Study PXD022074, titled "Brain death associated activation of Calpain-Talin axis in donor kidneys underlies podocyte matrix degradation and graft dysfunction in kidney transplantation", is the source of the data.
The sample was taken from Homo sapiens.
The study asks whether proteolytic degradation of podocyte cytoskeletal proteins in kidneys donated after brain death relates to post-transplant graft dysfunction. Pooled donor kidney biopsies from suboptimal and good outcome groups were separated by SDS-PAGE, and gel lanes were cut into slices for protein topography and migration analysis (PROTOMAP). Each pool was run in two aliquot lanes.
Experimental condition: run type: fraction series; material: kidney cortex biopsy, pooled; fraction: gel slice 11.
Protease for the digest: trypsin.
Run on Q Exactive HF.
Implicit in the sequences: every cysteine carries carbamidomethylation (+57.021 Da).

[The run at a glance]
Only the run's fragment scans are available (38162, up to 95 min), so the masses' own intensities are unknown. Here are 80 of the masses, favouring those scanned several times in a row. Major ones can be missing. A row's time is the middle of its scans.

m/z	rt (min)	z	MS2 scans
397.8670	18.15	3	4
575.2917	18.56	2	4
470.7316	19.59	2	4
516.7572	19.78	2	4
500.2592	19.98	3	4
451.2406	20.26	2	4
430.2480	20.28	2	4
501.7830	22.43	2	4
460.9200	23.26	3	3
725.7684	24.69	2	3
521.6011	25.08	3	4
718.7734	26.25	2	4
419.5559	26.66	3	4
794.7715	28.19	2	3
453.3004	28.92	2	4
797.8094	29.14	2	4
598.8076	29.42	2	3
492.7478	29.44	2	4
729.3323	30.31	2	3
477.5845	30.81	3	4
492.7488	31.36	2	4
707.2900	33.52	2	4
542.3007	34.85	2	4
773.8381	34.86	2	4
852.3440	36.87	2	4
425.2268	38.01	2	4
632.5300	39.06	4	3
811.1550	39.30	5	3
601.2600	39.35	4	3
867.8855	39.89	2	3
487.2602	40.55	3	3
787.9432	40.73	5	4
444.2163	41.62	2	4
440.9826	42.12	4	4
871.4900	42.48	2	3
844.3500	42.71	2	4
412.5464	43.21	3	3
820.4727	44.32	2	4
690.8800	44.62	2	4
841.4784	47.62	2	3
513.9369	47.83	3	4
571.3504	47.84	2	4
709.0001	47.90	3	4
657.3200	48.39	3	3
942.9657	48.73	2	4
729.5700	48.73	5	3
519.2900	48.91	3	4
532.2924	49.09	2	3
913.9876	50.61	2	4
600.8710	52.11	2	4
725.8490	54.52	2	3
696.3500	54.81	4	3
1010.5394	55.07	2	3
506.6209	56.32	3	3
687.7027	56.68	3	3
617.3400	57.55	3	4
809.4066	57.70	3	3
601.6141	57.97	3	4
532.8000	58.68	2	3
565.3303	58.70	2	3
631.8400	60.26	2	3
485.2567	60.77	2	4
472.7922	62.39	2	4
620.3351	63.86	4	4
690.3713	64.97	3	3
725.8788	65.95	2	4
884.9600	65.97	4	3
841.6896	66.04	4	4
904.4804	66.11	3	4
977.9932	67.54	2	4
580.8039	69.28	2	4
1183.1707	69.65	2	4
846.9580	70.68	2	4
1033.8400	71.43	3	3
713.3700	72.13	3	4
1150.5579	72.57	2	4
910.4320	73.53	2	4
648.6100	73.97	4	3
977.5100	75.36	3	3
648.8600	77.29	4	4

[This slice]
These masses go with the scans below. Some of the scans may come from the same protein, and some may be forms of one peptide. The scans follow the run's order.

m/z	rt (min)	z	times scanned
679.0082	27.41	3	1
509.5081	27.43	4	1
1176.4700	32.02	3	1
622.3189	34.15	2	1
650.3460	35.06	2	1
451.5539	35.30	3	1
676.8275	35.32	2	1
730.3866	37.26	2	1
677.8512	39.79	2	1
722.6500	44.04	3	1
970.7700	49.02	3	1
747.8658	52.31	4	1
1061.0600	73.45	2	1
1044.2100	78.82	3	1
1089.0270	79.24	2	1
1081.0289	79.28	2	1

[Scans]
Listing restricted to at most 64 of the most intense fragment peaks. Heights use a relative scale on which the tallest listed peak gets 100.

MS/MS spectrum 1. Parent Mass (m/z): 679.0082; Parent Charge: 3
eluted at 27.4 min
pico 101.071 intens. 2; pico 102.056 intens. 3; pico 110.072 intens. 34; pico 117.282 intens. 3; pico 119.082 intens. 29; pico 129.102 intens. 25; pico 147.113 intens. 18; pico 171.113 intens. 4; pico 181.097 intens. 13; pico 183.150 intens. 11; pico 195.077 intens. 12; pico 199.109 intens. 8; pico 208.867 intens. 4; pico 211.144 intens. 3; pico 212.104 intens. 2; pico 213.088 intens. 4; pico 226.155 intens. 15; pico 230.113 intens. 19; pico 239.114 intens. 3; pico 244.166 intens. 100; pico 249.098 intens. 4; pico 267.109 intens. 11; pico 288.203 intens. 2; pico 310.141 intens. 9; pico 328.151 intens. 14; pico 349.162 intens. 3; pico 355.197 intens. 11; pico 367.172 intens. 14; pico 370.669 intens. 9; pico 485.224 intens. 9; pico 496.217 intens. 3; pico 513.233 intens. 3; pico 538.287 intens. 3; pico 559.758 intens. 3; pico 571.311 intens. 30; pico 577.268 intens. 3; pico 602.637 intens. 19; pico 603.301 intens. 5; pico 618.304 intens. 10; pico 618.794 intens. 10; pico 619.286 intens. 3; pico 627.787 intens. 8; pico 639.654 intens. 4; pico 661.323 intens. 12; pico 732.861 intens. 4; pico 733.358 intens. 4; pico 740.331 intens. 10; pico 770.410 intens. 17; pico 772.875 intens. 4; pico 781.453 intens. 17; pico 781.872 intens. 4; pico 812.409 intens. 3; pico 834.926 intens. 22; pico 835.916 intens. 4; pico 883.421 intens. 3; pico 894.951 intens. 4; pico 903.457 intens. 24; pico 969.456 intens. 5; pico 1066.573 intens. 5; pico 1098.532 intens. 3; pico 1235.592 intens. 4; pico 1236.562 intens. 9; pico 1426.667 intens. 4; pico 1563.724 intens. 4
Fragment ions:
| m/z | ion |
|---|---|
| 101.071 | imm Q |
| 102.056 | imm E |
| 110.072 | imm H |
| 129.102 | y1-H2O |
| 147.113 | y1 |
| 171.113 | internal TP-CO |
| 181.097 | internal TP-H2O |
| 183.150 | internal PL-CO |
| 199.109 | internal TP |
| 211.144 | internal PL |
| 212.104 | b2-H2O |
| 213.088 | b2-NH3 |
| 226.155 | y2-H2O |
| 230.113 | b2 |
| 239.114 | internal HE-CO |
| 244.166 | y2 |
| 249.098 | internal HE-H2O |
| 267.109 | internal HE |
| 310.141 | internal PTE-H2O |
| 328.151 | internal PTE |
| 349.162 | b3-H2O |
| 355.197 | y3-H2O |
| 367.172 | b3 |
| 485.224 | b8^2+ |
| 496.217 | b4 |
| 538.287 | internal PLPTE |
| 571.311 | y5 |
| 577.268 | b10^2+ |
| 602.637 | y16^3+ |
| 618.794 | b11-H2O^2+ |
| 619.286 | b11-NH3^2+ |
| 627.787 | b11^2+ |
| 732.861 | b13^2+ |
| 733.358 | b13^2+ 13C |
| 770.410 | y14^2+ |
| 772.875 | b14-NH3^2+ |
| 781.453 | y7 |
| 834.926 | y15^2+ |
| 894.951 | y16-NH3^2+ |
| 903.457 | y16^2+ |
| 969.456 | b8 |
| 1066.573 | y10 |
| 1236.562 | b11-H2O |
Proposed sequence: TQHETTRDPSTPLPTEPK (very high, 99%)
From: Solute carrier family 23 member 1 (SLC23A1, Q9UHI7)

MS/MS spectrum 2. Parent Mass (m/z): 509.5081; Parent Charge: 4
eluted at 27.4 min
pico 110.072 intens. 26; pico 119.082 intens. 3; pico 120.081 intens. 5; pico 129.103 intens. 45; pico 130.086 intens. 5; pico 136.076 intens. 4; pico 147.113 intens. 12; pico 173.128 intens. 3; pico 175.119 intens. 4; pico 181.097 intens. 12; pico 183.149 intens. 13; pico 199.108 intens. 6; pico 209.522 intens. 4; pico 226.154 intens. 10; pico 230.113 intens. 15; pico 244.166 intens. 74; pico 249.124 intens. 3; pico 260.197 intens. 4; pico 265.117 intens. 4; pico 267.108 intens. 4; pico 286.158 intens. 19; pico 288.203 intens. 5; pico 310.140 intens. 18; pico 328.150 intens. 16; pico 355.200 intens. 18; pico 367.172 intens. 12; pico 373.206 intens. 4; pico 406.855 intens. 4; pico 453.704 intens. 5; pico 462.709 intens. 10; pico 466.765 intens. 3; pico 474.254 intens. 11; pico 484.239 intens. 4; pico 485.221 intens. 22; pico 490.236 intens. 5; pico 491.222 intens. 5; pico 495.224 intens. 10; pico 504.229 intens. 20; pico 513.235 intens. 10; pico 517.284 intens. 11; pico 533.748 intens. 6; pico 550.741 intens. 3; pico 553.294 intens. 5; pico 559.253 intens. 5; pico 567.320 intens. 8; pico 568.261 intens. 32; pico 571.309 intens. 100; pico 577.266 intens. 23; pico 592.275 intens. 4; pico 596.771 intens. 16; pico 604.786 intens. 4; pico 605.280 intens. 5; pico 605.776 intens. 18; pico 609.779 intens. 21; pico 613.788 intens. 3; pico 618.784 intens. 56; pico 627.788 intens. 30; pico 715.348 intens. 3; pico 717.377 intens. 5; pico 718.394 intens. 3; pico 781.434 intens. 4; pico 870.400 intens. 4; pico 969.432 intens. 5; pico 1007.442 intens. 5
Same neutral mass as scan 1, at another charge and at about the same time. Shared peaks include scan 1's b3, b8^2+, b10^2+, b11^2+, y1, y2, y5 and y7.
Fragment ions:
| m/z | ion |
|---|---|
| 110.072 | imm H |
| 129.103 | y1-H2O |
| 130.086 | y1-NH3 |
| 147.113 | y1 |
| 181.097 | internal TP-H2O |
| 199.108 | internal TP |
| 226.154 | y2-H2O |
| 230.113 | b2 |
| 244.166 | y2 |
| 267.108 | internal HE |
| 286.158 | y5^2+ |
| 310.140 | internal PTE-H2O |
| 328.150 | internal PTE |
| 355.200 | y3-H2O |
| 367.172 | b3 |
| 373.206 | y3 |
| 474.254 | y4 |
| 485.221 | b8^2+ |
| 533.748 | b9^2+ |
| 553.294 | y5-H2O |
| 568.261 | b10-H2O^2+ |
| 571.309 | y5 |
| 577.266 | b10^2+ |
| 618.784 | b11-H2O^2+ |
| 627.788 | b11^2+ |
| 781.434 | y7 |
| 969.432 | b8 |
Proposed sequence: TQHETTRDPSTPLPTEPK (very high, 99%)
From: Solute carrier family 23 member 1 (SLC23A1, Q9UHI7)

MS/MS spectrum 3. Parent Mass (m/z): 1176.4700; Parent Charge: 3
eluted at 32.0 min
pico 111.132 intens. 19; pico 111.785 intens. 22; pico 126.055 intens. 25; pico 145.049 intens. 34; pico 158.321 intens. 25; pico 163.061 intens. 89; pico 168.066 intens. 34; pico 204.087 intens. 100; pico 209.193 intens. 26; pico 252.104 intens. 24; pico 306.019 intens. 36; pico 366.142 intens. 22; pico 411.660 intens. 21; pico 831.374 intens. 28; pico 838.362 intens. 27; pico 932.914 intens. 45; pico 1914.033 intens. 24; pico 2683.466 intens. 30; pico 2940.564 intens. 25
Fragment ions: no assignments
Proposed sequence: unassigned

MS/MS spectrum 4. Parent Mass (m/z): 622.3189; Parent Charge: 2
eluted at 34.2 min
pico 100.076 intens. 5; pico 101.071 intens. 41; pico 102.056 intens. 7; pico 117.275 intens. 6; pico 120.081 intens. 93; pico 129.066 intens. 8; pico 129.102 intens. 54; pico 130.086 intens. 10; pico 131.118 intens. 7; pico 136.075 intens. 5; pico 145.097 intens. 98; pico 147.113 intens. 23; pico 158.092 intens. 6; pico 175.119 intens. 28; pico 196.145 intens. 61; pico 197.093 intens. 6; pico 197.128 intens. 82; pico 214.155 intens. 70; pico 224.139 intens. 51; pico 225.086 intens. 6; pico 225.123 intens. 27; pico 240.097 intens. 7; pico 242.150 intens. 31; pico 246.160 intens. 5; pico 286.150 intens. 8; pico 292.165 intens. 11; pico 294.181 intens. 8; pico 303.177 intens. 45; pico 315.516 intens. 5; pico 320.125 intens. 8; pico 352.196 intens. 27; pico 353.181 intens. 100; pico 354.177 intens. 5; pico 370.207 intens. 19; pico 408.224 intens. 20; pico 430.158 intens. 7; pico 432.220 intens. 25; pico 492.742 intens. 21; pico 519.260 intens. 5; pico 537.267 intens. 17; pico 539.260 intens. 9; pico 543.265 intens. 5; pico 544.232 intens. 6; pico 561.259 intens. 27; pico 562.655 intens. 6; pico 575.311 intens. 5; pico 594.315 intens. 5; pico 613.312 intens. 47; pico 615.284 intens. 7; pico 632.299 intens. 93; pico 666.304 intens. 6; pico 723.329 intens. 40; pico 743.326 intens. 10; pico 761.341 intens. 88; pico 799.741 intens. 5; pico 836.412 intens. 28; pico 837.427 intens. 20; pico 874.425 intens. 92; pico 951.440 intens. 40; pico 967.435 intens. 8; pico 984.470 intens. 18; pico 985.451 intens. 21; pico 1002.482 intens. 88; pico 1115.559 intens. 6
Fragment ions:
| m/z | ion |
|---|---|
| 101.071 | a1 |
| 102.056 | imm E |
| 158.092 | y1-NH3 |
| 175.119 | y1 |
| 214.155 | a2 |
| 224.139 | b2-H2O |
| 225.123 | b2-NH3 |
| 242.150 | b2 |
| 286.150 | y2-NH3 |
| 303.177 | y2 |
| 352.196 | b3-H2O |
| 353.181 | b3-NH3 |
| 370.207 | b3 |
| 432.220 | y3 |
| 492.742 | y8-H2O^2+ |
| 544.232 | y4-NH3 |
| 561.259 | y4 |
| 613.312 | prec-H2O^2+ |
| 632.299 | y5 |
| 743.326 | y6-H2O |
| 761.341 | y6 |
| 874.425 | y7 |
| 984.470 | y8-H2O |
| 985.451 | y8-NH3 |
| 1002.482 | y8 |
| 1115.559 | y9 |
Proposed sequence: QLQLEAEEQR (very high, 99%)
From: Leucine-rich repeat-containing protein 47 (LRRC47, Q8N1G4)

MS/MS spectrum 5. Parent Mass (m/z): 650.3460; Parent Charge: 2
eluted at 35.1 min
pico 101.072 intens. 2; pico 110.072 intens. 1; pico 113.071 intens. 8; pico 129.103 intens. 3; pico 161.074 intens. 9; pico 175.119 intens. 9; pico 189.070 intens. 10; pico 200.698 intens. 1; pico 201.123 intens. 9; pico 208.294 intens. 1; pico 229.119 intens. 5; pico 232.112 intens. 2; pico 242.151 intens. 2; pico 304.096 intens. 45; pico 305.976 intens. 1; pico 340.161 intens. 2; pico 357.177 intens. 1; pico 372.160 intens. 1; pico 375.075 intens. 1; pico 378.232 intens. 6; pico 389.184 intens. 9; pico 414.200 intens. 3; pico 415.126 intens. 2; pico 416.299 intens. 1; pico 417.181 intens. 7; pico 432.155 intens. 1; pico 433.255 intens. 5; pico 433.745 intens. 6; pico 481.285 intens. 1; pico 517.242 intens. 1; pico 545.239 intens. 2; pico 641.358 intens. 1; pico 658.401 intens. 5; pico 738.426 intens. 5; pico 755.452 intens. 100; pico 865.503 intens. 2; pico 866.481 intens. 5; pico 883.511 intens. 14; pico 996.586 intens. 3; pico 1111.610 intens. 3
Fragment ions:
| m/z | ion |
|---|---|
| 101.072 | imm Q |
| 161.074 | a2 |
| 175.119 | y1 |
| 189.070 | b2 |
| 201.123 | internal DL-CO |
| 229.119 | internal DL |
| 242.151 | internal LQ |
| 304.096 | b3 |
| 340.161 | internal PGNA |
| 357.177 | internal DLQ |
| 378.232 | y7^2+ |
| 389.184 | a4 |
| 416.299 | y3 |
| 417.181 | b4 |
| 433.745 | y8-NH3^2+ |
| 517.242 | a5 |
| 545.239 | b5 |
| 658.401 | y6 |
| 738.426 | y7-NH3 |
| 755.452 | y7 |
| 866.481 | y8-NH3 |
| 883.511 | y8 |
| 996.586 | y9 |
Proposed sequence: GMDLQPGNALKR (very high, 99%)
From: Leucine-rich repeat-containing protein 47 (LRRC47, Q8N1G4)

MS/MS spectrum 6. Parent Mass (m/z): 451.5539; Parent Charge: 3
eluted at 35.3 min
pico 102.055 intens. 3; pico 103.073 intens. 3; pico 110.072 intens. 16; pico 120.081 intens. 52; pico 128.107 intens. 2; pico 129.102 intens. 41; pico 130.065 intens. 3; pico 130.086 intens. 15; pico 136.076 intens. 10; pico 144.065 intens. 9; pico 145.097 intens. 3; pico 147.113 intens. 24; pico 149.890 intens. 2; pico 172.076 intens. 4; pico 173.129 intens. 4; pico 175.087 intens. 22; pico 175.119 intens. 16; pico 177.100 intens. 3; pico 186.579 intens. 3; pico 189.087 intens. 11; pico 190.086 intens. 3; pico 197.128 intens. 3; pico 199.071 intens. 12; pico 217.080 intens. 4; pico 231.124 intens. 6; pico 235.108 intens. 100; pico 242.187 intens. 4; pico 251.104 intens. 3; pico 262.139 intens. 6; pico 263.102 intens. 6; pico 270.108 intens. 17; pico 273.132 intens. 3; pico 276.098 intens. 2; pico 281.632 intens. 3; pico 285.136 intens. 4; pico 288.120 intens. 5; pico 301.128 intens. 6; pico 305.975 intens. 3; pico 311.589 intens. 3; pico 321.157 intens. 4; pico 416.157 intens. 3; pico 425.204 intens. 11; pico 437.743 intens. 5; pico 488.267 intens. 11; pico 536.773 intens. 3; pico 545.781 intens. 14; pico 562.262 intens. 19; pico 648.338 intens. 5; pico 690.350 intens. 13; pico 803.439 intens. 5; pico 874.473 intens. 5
Fragment ions:
| m/z | ion |
|---|---|
| 110.072 | imm H |
| 120.081 | imm F |
| 129.102 | y1-H2O |
| 130.086 | y1-NH3 |
| 136.076 | imm Y |
| 147.113 | y1 |
| 189.087 | internal DT-CO |
| 199.071 | internal DT-H2O |
| 217.080 | internal DT |
| 235.108 | a2 |
| 242.187 | internal LK |
| 262.139 | y2 |
| 263.102 | b2 |
| 270.108 | internal DTA-H2O |
| 273.132 | internal HY-CO |
| 281.632 | y4^2+ |
| 288.120 | internal DTA |
| 301.128 | internal HY |
| 416.157 | internal HYD |
| 425.204 | y3 |
| 437.743 | y7^2+ |
| 488.267 | y8^2+ |
| 536.773 | y9-H2O^2+ |
| 545.781 | y9^2+ |
| 562.262 | y4 |
| 690.350 | y5 |
| 803.439 | y6 |
| 874.473 | y7 |
Proposed sequence: DFDTALKHYDK (very high, 99%)
From: Stress-induced-phosphoprotein 1 (STIP1, P31948)

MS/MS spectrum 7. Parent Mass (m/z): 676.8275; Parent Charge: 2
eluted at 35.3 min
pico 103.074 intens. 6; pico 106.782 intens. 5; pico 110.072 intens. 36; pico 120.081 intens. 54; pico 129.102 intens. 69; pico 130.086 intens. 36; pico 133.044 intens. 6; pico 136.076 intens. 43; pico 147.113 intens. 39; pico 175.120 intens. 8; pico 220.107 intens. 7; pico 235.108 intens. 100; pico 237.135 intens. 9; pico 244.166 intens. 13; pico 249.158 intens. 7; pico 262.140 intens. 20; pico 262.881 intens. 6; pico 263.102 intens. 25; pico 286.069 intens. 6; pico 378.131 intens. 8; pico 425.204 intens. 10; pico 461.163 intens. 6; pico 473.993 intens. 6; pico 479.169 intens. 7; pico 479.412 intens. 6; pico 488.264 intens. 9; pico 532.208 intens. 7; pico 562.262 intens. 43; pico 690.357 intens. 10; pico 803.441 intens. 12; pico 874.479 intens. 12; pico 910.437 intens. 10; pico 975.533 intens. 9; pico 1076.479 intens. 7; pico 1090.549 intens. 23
Same neutral mass as scan 6, at another charge and at about the same time. Recurring here: scan 6's y1, y2, y3, y4, y5, y6, y7 and y8^2+.
Fragment ions:
| m/z | ion |
|---|---|
| 110.072 | imm H |
| 120.081 | imm F |
| 129.102 | y1-H2O |
| 130.086 | y1-NH3 |
| 136.076 | imm Y |
| 147.113 | y1 |
| 235.108 | a2 |
| 262.140 | y2 |
| 263.102 | b2 |
| 378.131 | b3 |
| 425.204 | y3 |
| 461.163 | b4-H2O |
| 488.264 | y8^2+ |
| 532.208 | b5-H2O |
| 562.262 | y4 |
| 690.357 | y5 |
| 803.441 | y6 |
| 874.479 | y7 |
| 910.437 | b8-H2O |
| 975.533 | y8 |
| 1090.549 | y9 |
Proposed sequence: DFDTALKHYDK (very high, 99%)
From: Stress-induced-phosphoprotein 1 (STIP1, P31948)

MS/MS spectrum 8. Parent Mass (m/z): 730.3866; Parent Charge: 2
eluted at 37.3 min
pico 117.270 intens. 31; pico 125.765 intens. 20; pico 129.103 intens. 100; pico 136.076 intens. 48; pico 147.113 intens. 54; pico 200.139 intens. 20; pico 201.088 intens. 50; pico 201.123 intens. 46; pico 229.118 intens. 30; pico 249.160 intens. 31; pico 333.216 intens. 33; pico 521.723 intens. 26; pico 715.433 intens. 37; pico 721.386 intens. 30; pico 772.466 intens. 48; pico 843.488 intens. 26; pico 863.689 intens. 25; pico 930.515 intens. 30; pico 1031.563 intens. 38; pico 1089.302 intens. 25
Fragment ions:
| m/z | ion |
|---|---|
| 129.103 | y1-H2O |
| 147.113 | y1 |
| 201.088 | internal AE |
| 201.123 | a2 |
| 229.118 | b2 |
| 333.216 | y3 |
| 715.433 | y7 |
| 721.386 | prec-H2O^2+ |
| 772.466 | y8 |
| 843.488 | y9 |
| 930.515 | y10 |
| 1031.563 | y11 |
Proposed sequence: EVAETSAGPSVVSVK (very high, 99%)
From: 5-aminolevulinate synthase, non-specific, mitochondrial (ALAS1, P13196)

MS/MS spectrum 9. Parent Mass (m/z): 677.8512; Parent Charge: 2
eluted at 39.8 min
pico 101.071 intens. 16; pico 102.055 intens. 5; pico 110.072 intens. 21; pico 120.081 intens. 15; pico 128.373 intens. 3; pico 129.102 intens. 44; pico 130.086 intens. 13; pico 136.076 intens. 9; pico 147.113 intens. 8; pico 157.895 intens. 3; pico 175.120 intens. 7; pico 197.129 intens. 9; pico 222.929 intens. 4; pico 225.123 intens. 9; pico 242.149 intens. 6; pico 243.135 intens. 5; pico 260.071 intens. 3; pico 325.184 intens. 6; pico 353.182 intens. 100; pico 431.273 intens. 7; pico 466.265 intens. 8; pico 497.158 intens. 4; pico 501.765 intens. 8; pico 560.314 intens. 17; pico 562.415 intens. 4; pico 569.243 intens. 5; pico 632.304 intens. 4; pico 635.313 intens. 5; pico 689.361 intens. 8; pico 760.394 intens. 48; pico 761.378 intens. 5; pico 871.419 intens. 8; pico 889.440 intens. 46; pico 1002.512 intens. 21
Fragment ions:
| m/z | ion |
|---|---|
| 101.071 | imm Q |
| 102.055 | imm E |
| 129.102 | y1-H2O |
| 130.086 | y1-NH3 |
| 147.113 | y1 |
| 197.129 | a2 |
| 225.123 | b2 |
| 242.149 | internal LQ |
| 243.135 | internal LE |
| 325.184 | a3 |
| 353.182 | b3 |
| 431.273 | y3 |
| 466.265 | b4 |
| 501.765 | y8^2+ |
| 560.314 | y4 |
| 689.361 | y5 |
| 760.394 | y6 |
| 871.419 | y7-H2O |
| 889.440 | y7 |
| 1002.512 | y8 |
Proposed sequence: (-17.03)-QLQLEAEEQRK (very high, 99%)
From: Leucine-rich repeat-containing protein 47 (LRRC47, Q8N1G4)

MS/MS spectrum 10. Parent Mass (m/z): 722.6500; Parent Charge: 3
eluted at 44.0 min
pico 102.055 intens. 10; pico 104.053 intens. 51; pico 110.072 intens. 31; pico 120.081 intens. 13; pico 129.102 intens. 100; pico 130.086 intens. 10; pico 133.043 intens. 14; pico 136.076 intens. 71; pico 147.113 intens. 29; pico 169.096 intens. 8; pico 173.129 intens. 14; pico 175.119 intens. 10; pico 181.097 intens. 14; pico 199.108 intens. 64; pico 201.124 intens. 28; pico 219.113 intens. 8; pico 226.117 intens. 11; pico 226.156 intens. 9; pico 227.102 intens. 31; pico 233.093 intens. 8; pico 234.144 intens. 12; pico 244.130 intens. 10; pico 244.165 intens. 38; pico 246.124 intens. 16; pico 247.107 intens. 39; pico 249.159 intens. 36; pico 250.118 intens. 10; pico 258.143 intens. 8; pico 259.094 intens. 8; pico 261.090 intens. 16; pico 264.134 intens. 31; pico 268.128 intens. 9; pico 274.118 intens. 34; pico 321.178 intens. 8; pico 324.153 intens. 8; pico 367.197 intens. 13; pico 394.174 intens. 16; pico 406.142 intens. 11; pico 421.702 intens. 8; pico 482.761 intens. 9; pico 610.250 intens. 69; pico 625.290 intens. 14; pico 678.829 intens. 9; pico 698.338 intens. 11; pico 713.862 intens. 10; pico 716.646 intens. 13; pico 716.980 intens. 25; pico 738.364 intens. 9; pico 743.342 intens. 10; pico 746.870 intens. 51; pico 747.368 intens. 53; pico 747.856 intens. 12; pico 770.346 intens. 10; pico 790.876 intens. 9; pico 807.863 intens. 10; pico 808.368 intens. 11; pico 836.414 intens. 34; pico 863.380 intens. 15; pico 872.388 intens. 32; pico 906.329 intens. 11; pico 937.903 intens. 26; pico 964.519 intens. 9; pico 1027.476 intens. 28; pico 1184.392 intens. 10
Fragment ions:
| m/z | ion |
|---|---|
| 102.055 | imm E |
| 104.053 | imm M |
| 129.102 | y1-H2O |
| 130.086 | y1-NH3 |
| 133.043 | imm C(cam) |
| 136.076 | imm Y |
| 147.113 | y1 |
| 173.129 | internal IS-CO |
| 201.124 | internal IS |
| 233.093 | internal ME-CO |
| 234.144 | y2 |
| 244.130 | internal DK |
| 259.094 | internal EE |
| 261.090 | internal ME |
| 264.134 | a2 |
| 274.118 | b2-H2O |
| 394.174 | y3 |
| 406.142 | b3-NH3 |
| 482.761 | y8^2+ |
| 610.250 | y5 |
| 678.829 | y11^2+ |
| 716.646 | prec-H2O^3+ |
| 716.980 | prec-NH3^3+ |
| 743.342 | y12^2+ |
| 770.346 | b12-NH3^2+ |
| 807.863 | y13^2+ |
| 808.368 | y13^2+ 13C |
| 836.414 | y7 |
| 863.380 | y14-H2O^2+ |
| 872.388 | y14^2+ |
| 906.329 | b7-H2O |
| 937.903 | y15^2+ |
| 964.519 | y8 |
Proposed sequence: QYMEEENYDKIISECSK (very high, 99%)
From: Mitochondrial import receptor subunit TOM70 (TOMM70, O94826)

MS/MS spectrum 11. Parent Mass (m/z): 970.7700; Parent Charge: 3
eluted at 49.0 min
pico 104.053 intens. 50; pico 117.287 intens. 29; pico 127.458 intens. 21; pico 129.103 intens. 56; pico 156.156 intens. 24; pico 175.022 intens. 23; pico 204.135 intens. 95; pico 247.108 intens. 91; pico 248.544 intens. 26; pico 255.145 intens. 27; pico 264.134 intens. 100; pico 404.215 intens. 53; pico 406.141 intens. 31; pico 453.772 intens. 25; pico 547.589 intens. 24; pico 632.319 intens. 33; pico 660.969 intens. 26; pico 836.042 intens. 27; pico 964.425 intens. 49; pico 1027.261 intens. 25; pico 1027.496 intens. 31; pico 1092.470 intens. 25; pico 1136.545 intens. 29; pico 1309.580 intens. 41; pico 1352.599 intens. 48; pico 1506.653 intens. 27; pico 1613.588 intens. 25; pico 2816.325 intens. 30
Fragment ions:
| m/z | ion |
|---|---|
| 104.053 | imm M |
| 129.103 | y1-H2O |
| 204.135 | y2 |
| 264.134 | a2 |
| 404.215 | y4 |
| 406.141 | b3-NH3 |
| 632.319 | y6 |
| 964.425 | prec-NH3^3+ |
| 1352.599 | y12 |
Proposed sequence: QYMEEENYDKIISECSKEIDAEGK with an M+2 precursor (very low, 35%); else QYMEEEN(+0.98)YDKIISECSKEIDAEGK with an M+1 precursor (very low, 25%); else none of these (low, 40%)
From: Mitochondrial import receptor subunit TOM70 (TOMM70, O94826), if the peptide is right

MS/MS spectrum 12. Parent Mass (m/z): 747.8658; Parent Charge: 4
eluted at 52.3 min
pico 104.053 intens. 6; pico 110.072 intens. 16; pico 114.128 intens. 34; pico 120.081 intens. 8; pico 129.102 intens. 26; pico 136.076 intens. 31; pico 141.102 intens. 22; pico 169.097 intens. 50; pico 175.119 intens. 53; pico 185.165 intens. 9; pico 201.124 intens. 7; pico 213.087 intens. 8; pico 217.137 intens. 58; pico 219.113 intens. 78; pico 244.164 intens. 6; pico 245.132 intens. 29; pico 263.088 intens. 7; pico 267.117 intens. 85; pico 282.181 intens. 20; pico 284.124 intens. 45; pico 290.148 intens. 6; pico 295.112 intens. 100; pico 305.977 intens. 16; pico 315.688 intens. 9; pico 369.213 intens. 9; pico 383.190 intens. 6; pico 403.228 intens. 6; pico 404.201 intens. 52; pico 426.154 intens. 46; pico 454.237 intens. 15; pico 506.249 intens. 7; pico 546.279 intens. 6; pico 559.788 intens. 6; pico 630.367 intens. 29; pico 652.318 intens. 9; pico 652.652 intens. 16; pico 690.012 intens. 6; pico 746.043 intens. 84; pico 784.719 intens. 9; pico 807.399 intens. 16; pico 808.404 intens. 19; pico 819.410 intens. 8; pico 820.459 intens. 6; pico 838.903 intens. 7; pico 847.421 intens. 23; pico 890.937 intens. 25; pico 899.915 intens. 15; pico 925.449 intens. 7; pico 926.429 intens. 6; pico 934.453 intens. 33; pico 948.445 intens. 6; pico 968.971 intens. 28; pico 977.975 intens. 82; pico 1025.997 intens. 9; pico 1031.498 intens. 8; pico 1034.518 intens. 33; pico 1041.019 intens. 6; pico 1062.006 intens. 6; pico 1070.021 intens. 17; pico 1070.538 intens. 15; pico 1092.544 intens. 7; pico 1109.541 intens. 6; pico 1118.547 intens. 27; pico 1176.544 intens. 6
Fragment ions:
| m/z | ion |
|---|---|
| 104.053 | imm M |
| 136.076 | imm Y |
| 141.102 | internal PA-CO |
| 169.097 | internal PA |
| 175.119 | y1 |
| 201.124 | internal IS |
| 213.087 | internal DP |
| 217.137 | internal MI-CO |
| 245.132 | internal MI |
| 263.088 | internal MM |
| 267.117 | a2 |
| 282.181 | internal PAI |
| 284.124 | internal DPA |
| 295.112 | b2 |
| 315.688 | y5^2+ |
| 369.213 | internal PAIS |
| 383.190 | internal VDPA |
| 426.154 | b3 |
| 546.279 | y14^3+ |
| 630.367 | y5 |
| 652.318 | y18^3+ |
| 652.652 | y18^3+ 13C |
| 690.012 | y19^3+ |
| 746.043 | y21^3+ |
| 838.903 | y15-NH3^2+ |
| 847.421 | y15^2+ |
| 890.937 | y16^2+ |
| 925.449 | y17-H2O^2+ |
| 934.453 | y17^2+ |
| 968.971 | y18-H2O^2+ |
| 977.975 | y18^2+ |
| 1025.997 | y19-NH3^2+ |
| 1034.518 | b9 |
| 1070.021 | y20^2+ |
| 1109.541 | y21-H2O^2+ |
| 1118.547 | y21^2+ |
Proposed sequence: YMMIVDPAISSSGPAGSYRPYDEGLRR (high, 90%)
From: Lysosomal alpha-glucosidase (GAA, P10253)

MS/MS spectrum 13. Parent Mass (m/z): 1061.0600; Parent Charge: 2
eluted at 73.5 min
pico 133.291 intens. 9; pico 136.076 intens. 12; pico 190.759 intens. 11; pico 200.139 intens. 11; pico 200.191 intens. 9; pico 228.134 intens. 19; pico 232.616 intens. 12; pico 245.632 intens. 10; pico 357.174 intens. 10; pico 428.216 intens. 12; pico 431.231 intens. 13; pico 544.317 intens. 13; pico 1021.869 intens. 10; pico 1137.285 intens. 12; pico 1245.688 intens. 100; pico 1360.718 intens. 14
Fragment ions:
| m/z | ion |
|---|---|
| 136.076 | imm Y |
| 200.139 | a2 |
| 228.134 | b2 |
| 357.174 | b3 |
| 428.216 | b4 |
| 431.231 | y3 |
| 544.317 | y4 |
| 1245.688 | y11 |
| 1360.718 | y12 |
Proposed sequence: NLEAYGLDPYSVAAILQQR (high, 90%)
From: Eukaryotic translation initiation factor 2D (EIF2D, P41214)

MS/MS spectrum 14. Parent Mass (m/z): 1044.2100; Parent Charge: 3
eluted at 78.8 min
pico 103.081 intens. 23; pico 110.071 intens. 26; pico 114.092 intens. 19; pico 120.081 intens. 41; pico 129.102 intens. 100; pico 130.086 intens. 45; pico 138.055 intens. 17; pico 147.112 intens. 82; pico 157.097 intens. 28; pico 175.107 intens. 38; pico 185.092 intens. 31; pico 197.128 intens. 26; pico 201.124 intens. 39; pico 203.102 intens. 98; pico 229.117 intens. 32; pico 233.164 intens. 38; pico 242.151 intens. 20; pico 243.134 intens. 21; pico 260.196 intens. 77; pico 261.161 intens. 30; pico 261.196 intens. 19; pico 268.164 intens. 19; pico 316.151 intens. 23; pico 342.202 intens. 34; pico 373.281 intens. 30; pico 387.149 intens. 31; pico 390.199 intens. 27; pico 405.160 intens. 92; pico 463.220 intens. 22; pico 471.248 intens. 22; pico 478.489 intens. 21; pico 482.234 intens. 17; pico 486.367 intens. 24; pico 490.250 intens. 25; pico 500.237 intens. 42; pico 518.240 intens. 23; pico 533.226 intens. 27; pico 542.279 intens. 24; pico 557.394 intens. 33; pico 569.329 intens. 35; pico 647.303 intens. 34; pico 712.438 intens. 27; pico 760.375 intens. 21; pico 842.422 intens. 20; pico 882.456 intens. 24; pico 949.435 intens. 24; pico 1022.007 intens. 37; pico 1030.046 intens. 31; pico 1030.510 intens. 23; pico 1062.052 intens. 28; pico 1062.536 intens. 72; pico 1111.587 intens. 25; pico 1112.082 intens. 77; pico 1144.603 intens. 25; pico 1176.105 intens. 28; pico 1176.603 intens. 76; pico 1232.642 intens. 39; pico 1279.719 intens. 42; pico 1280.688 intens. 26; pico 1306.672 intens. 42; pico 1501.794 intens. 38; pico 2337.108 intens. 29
Fragment ions:
| m/z | ion |
|---|---|
| 120.081 | imm F |
| 129.102 | y1-H2O |
| 130.086 | y1-NH3 |
| 147.112 | y1 |
| 175.107 | a2 |
| 185.092 | b2-H2O |
| 203.102 | b2 |
| 260.196 | y2 |
| 316.151 | internal SDL |
| 342.202 | internal LEV |
| 373.281 | y3 |
| 387.149 | b4-H2O |
| 390.199 | internal FLE |
| 405.160 | b4 |
| 463.220 | internal SDLF |
| 486.367 | y4 |
| 490.250 | a5 |
| 500.237 | b5-H2O |
| 518.240 | b5 |
| 557.394 | y5 |
| 647.303 | b6-H2O |
| 760.375 | b7-H2O |
| 1062.052 | y19^2+ |
| 1111.587 | y20^2+ |
| 1112.082 | y20^2+ 13C |
| 1176.105 | y21^2+ |
| 1176.603 | y21^2+ 13C |
| 1232.642 | y22^2+ |
Proposed sequence: TTSDLFLEVTSATSLQICKDVM(+15.99)DALILK with an M+2 precursor (low, 55%); else TTSDLFLEVTSATSLQ(+0.98)ICKDVM(+15.99)DALILK with an M+1 precursor (very low, 30%)
From: Leucine-rich repeat-containing protein 47 (LRRC47, Q8N1G4)

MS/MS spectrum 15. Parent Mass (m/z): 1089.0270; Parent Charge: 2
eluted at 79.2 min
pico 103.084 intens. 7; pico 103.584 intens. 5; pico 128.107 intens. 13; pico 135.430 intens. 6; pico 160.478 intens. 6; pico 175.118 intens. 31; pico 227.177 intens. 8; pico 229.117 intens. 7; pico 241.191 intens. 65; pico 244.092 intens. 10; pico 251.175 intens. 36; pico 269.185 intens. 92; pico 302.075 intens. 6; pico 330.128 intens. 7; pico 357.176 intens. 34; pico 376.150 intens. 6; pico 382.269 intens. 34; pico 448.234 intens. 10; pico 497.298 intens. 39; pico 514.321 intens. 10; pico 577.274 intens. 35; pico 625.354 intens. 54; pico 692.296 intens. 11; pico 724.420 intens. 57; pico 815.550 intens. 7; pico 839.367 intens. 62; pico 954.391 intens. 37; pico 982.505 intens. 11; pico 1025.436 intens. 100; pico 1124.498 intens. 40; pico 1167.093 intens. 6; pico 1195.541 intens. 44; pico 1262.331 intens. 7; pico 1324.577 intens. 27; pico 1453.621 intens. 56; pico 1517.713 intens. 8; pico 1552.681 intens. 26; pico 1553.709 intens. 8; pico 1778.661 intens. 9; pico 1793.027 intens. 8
Fragment ions:
| m/z | ion |
|---|---|
| 128.107 | a1 |
| 175.118 | y1 |
| 227.177 | internal LL |
| 229.117 | internal LD |
| 241.191 | a2 |
| 244.092 | internal DQ |
| 251.175 | b2-H2O |
| 269.185 | b2 |
| 330.128 | internal EEA |
| 357.176 | internal LDQ |
| 382.269 | b3 |
| 448.234 | y3 |
| 497.298 | b4 |
| 577.274 | y4 |
| 625.354 | b5 |
| 692.296 | y5 |
| 724.420 | b6 |
| 839.367 | y6 |
| 954.391 | y7 |
| 982.505 | b8 |
| 1025.436 | y8 |
| 1124.498 | y9 |
| 1195.541 | y10 |
| 1324.577 | y11 |
| 1453.621 | y12 |
| 1552.681 | y13 |
Proposed sequence: (+42.01)-ILLDQVEEAVADFDECIR (high, 90%)
From: Mitochondrial import receptor subunit TOM70 (TOMM70, O94826)

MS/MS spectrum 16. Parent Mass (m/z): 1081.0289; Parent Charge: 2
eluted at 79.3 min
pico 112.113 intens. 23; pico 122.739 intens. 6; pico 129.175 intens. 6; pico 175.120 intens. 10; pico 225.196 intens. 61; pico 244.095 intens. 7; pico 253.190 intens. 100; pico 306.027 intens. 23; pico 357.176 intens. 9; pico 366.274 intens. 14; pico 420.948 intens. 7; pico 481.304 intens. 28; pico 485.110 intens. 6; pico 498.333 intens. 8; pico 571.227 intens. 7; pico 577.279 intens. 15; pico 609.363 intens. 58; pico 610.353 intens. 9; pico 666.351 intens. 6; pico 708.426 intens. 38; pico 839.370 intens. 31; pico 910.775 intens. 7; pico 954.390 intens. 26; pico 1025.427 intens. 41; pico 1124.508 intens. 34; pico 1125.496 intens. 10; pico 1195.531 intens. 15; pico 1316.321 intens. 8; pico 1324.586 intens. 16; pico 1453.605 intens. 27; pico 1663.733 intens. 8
Relative to scan 15, the neutral mass is about 16.00 Da lighter. The peaks in common include scan 15's y4, y6, y7, y8, y9, y10, y11 and y12. Moved by the same mass: scan 15's b2 to 253.190, b3 to 366.274, b4 to 481.304, b5 to 609.363, b6 to 708.426.
Fragment ions:
| m/z | ion |
|---|---|
| 112.113 | a1 |
| 175.120 | y1 |
| 225.196 | a2 |
| 244.095 | internal DQ |
| 253.190 | b2 |
| 357.176 | internal LDQ |
| 366.274 | b3 |
| 481.304 | b4 |
| 577.279 | y4 |
| 609.363 | b5 |
| 708.426 | b6 |
| 839.370 | y6 |
| 954.390 | y7 |
| 1025.427 | y8 |
| 1124.508 | y9 |
| 1195.531 | y10 |
| 1324.586 | y11 |
| 1453.605 | y12 |
| 1663.733 | y14-NH3 |
Proposed sequence: (+26.02)-ILLDQVEEAVADFDECIR (high, 90%)
From: Mitochondrial import receptor subunit TOM70 (TOMM70, O94826)

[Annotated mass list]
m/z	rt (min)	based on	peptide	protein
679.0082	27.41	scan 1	TQHETTRDPSTPLPTEPK	SLC23A1
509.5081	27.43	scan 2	TQHETTRDPSTPLPTEPK	SLC23A1
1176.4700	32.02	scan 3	not assigned	-
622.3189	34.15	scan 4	QLQLEAEEQR	LRRC47
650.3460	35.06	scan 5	GMDLQPGNALKR	LRRC47
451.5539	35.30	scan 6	DFDTALKHYDK	STIP1
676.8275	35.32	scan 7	DFDTALKHYDK	STIP1
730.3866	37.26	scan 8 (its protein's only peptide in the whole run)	EVAETSAGPSVVSVK	ALAS1 (rests on one peptide)
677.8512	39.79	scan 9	(-17.03)-QLQLEAEEQRK	LRRC47
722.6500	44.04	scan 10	QYMEEENYDKIISECSK	TOMM70
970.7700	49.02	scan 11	QYMEEENYDKIISECSKEIDAEGK with an M+2 precursor (only a guess)	TOMM70, if the peptide is right
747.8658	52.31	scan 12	YMMIVDPAISSSGPAGSYRPYDEGLRR	GAA
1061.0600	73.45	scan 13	NLEAYGLDPYSVAAILQQR	EIF2D
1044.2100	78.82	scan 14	TTSDLFLEVTSATSLQICKDVM(+15.99)DALILK with an M+2 precursor (uncertain)	LRRC47
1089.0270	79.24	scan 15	(+42.01)-ILLDQVEEAVADFDECIR	TOMM70
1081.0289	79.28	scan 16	(+26.02)-ILLDQVEEAVADFDECIR	TOMM70

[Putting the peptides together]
- Scans 4, 5, 9 and 14: 4 peptides of Leucine-rich repeat-containing protein 47 (LRRC47, Q8N1G4). These scans cover residues 343-354, 415-425 and 475-502 of its 583 residues.
- Scans 10, 15 and 16: 2 peptides of Mitochondrial import receptor subunit TOM70 (TOMM70, O94826). These scans cover residues 303-319 and 412-429 of its 608 residues. Scan 11 may belong here too.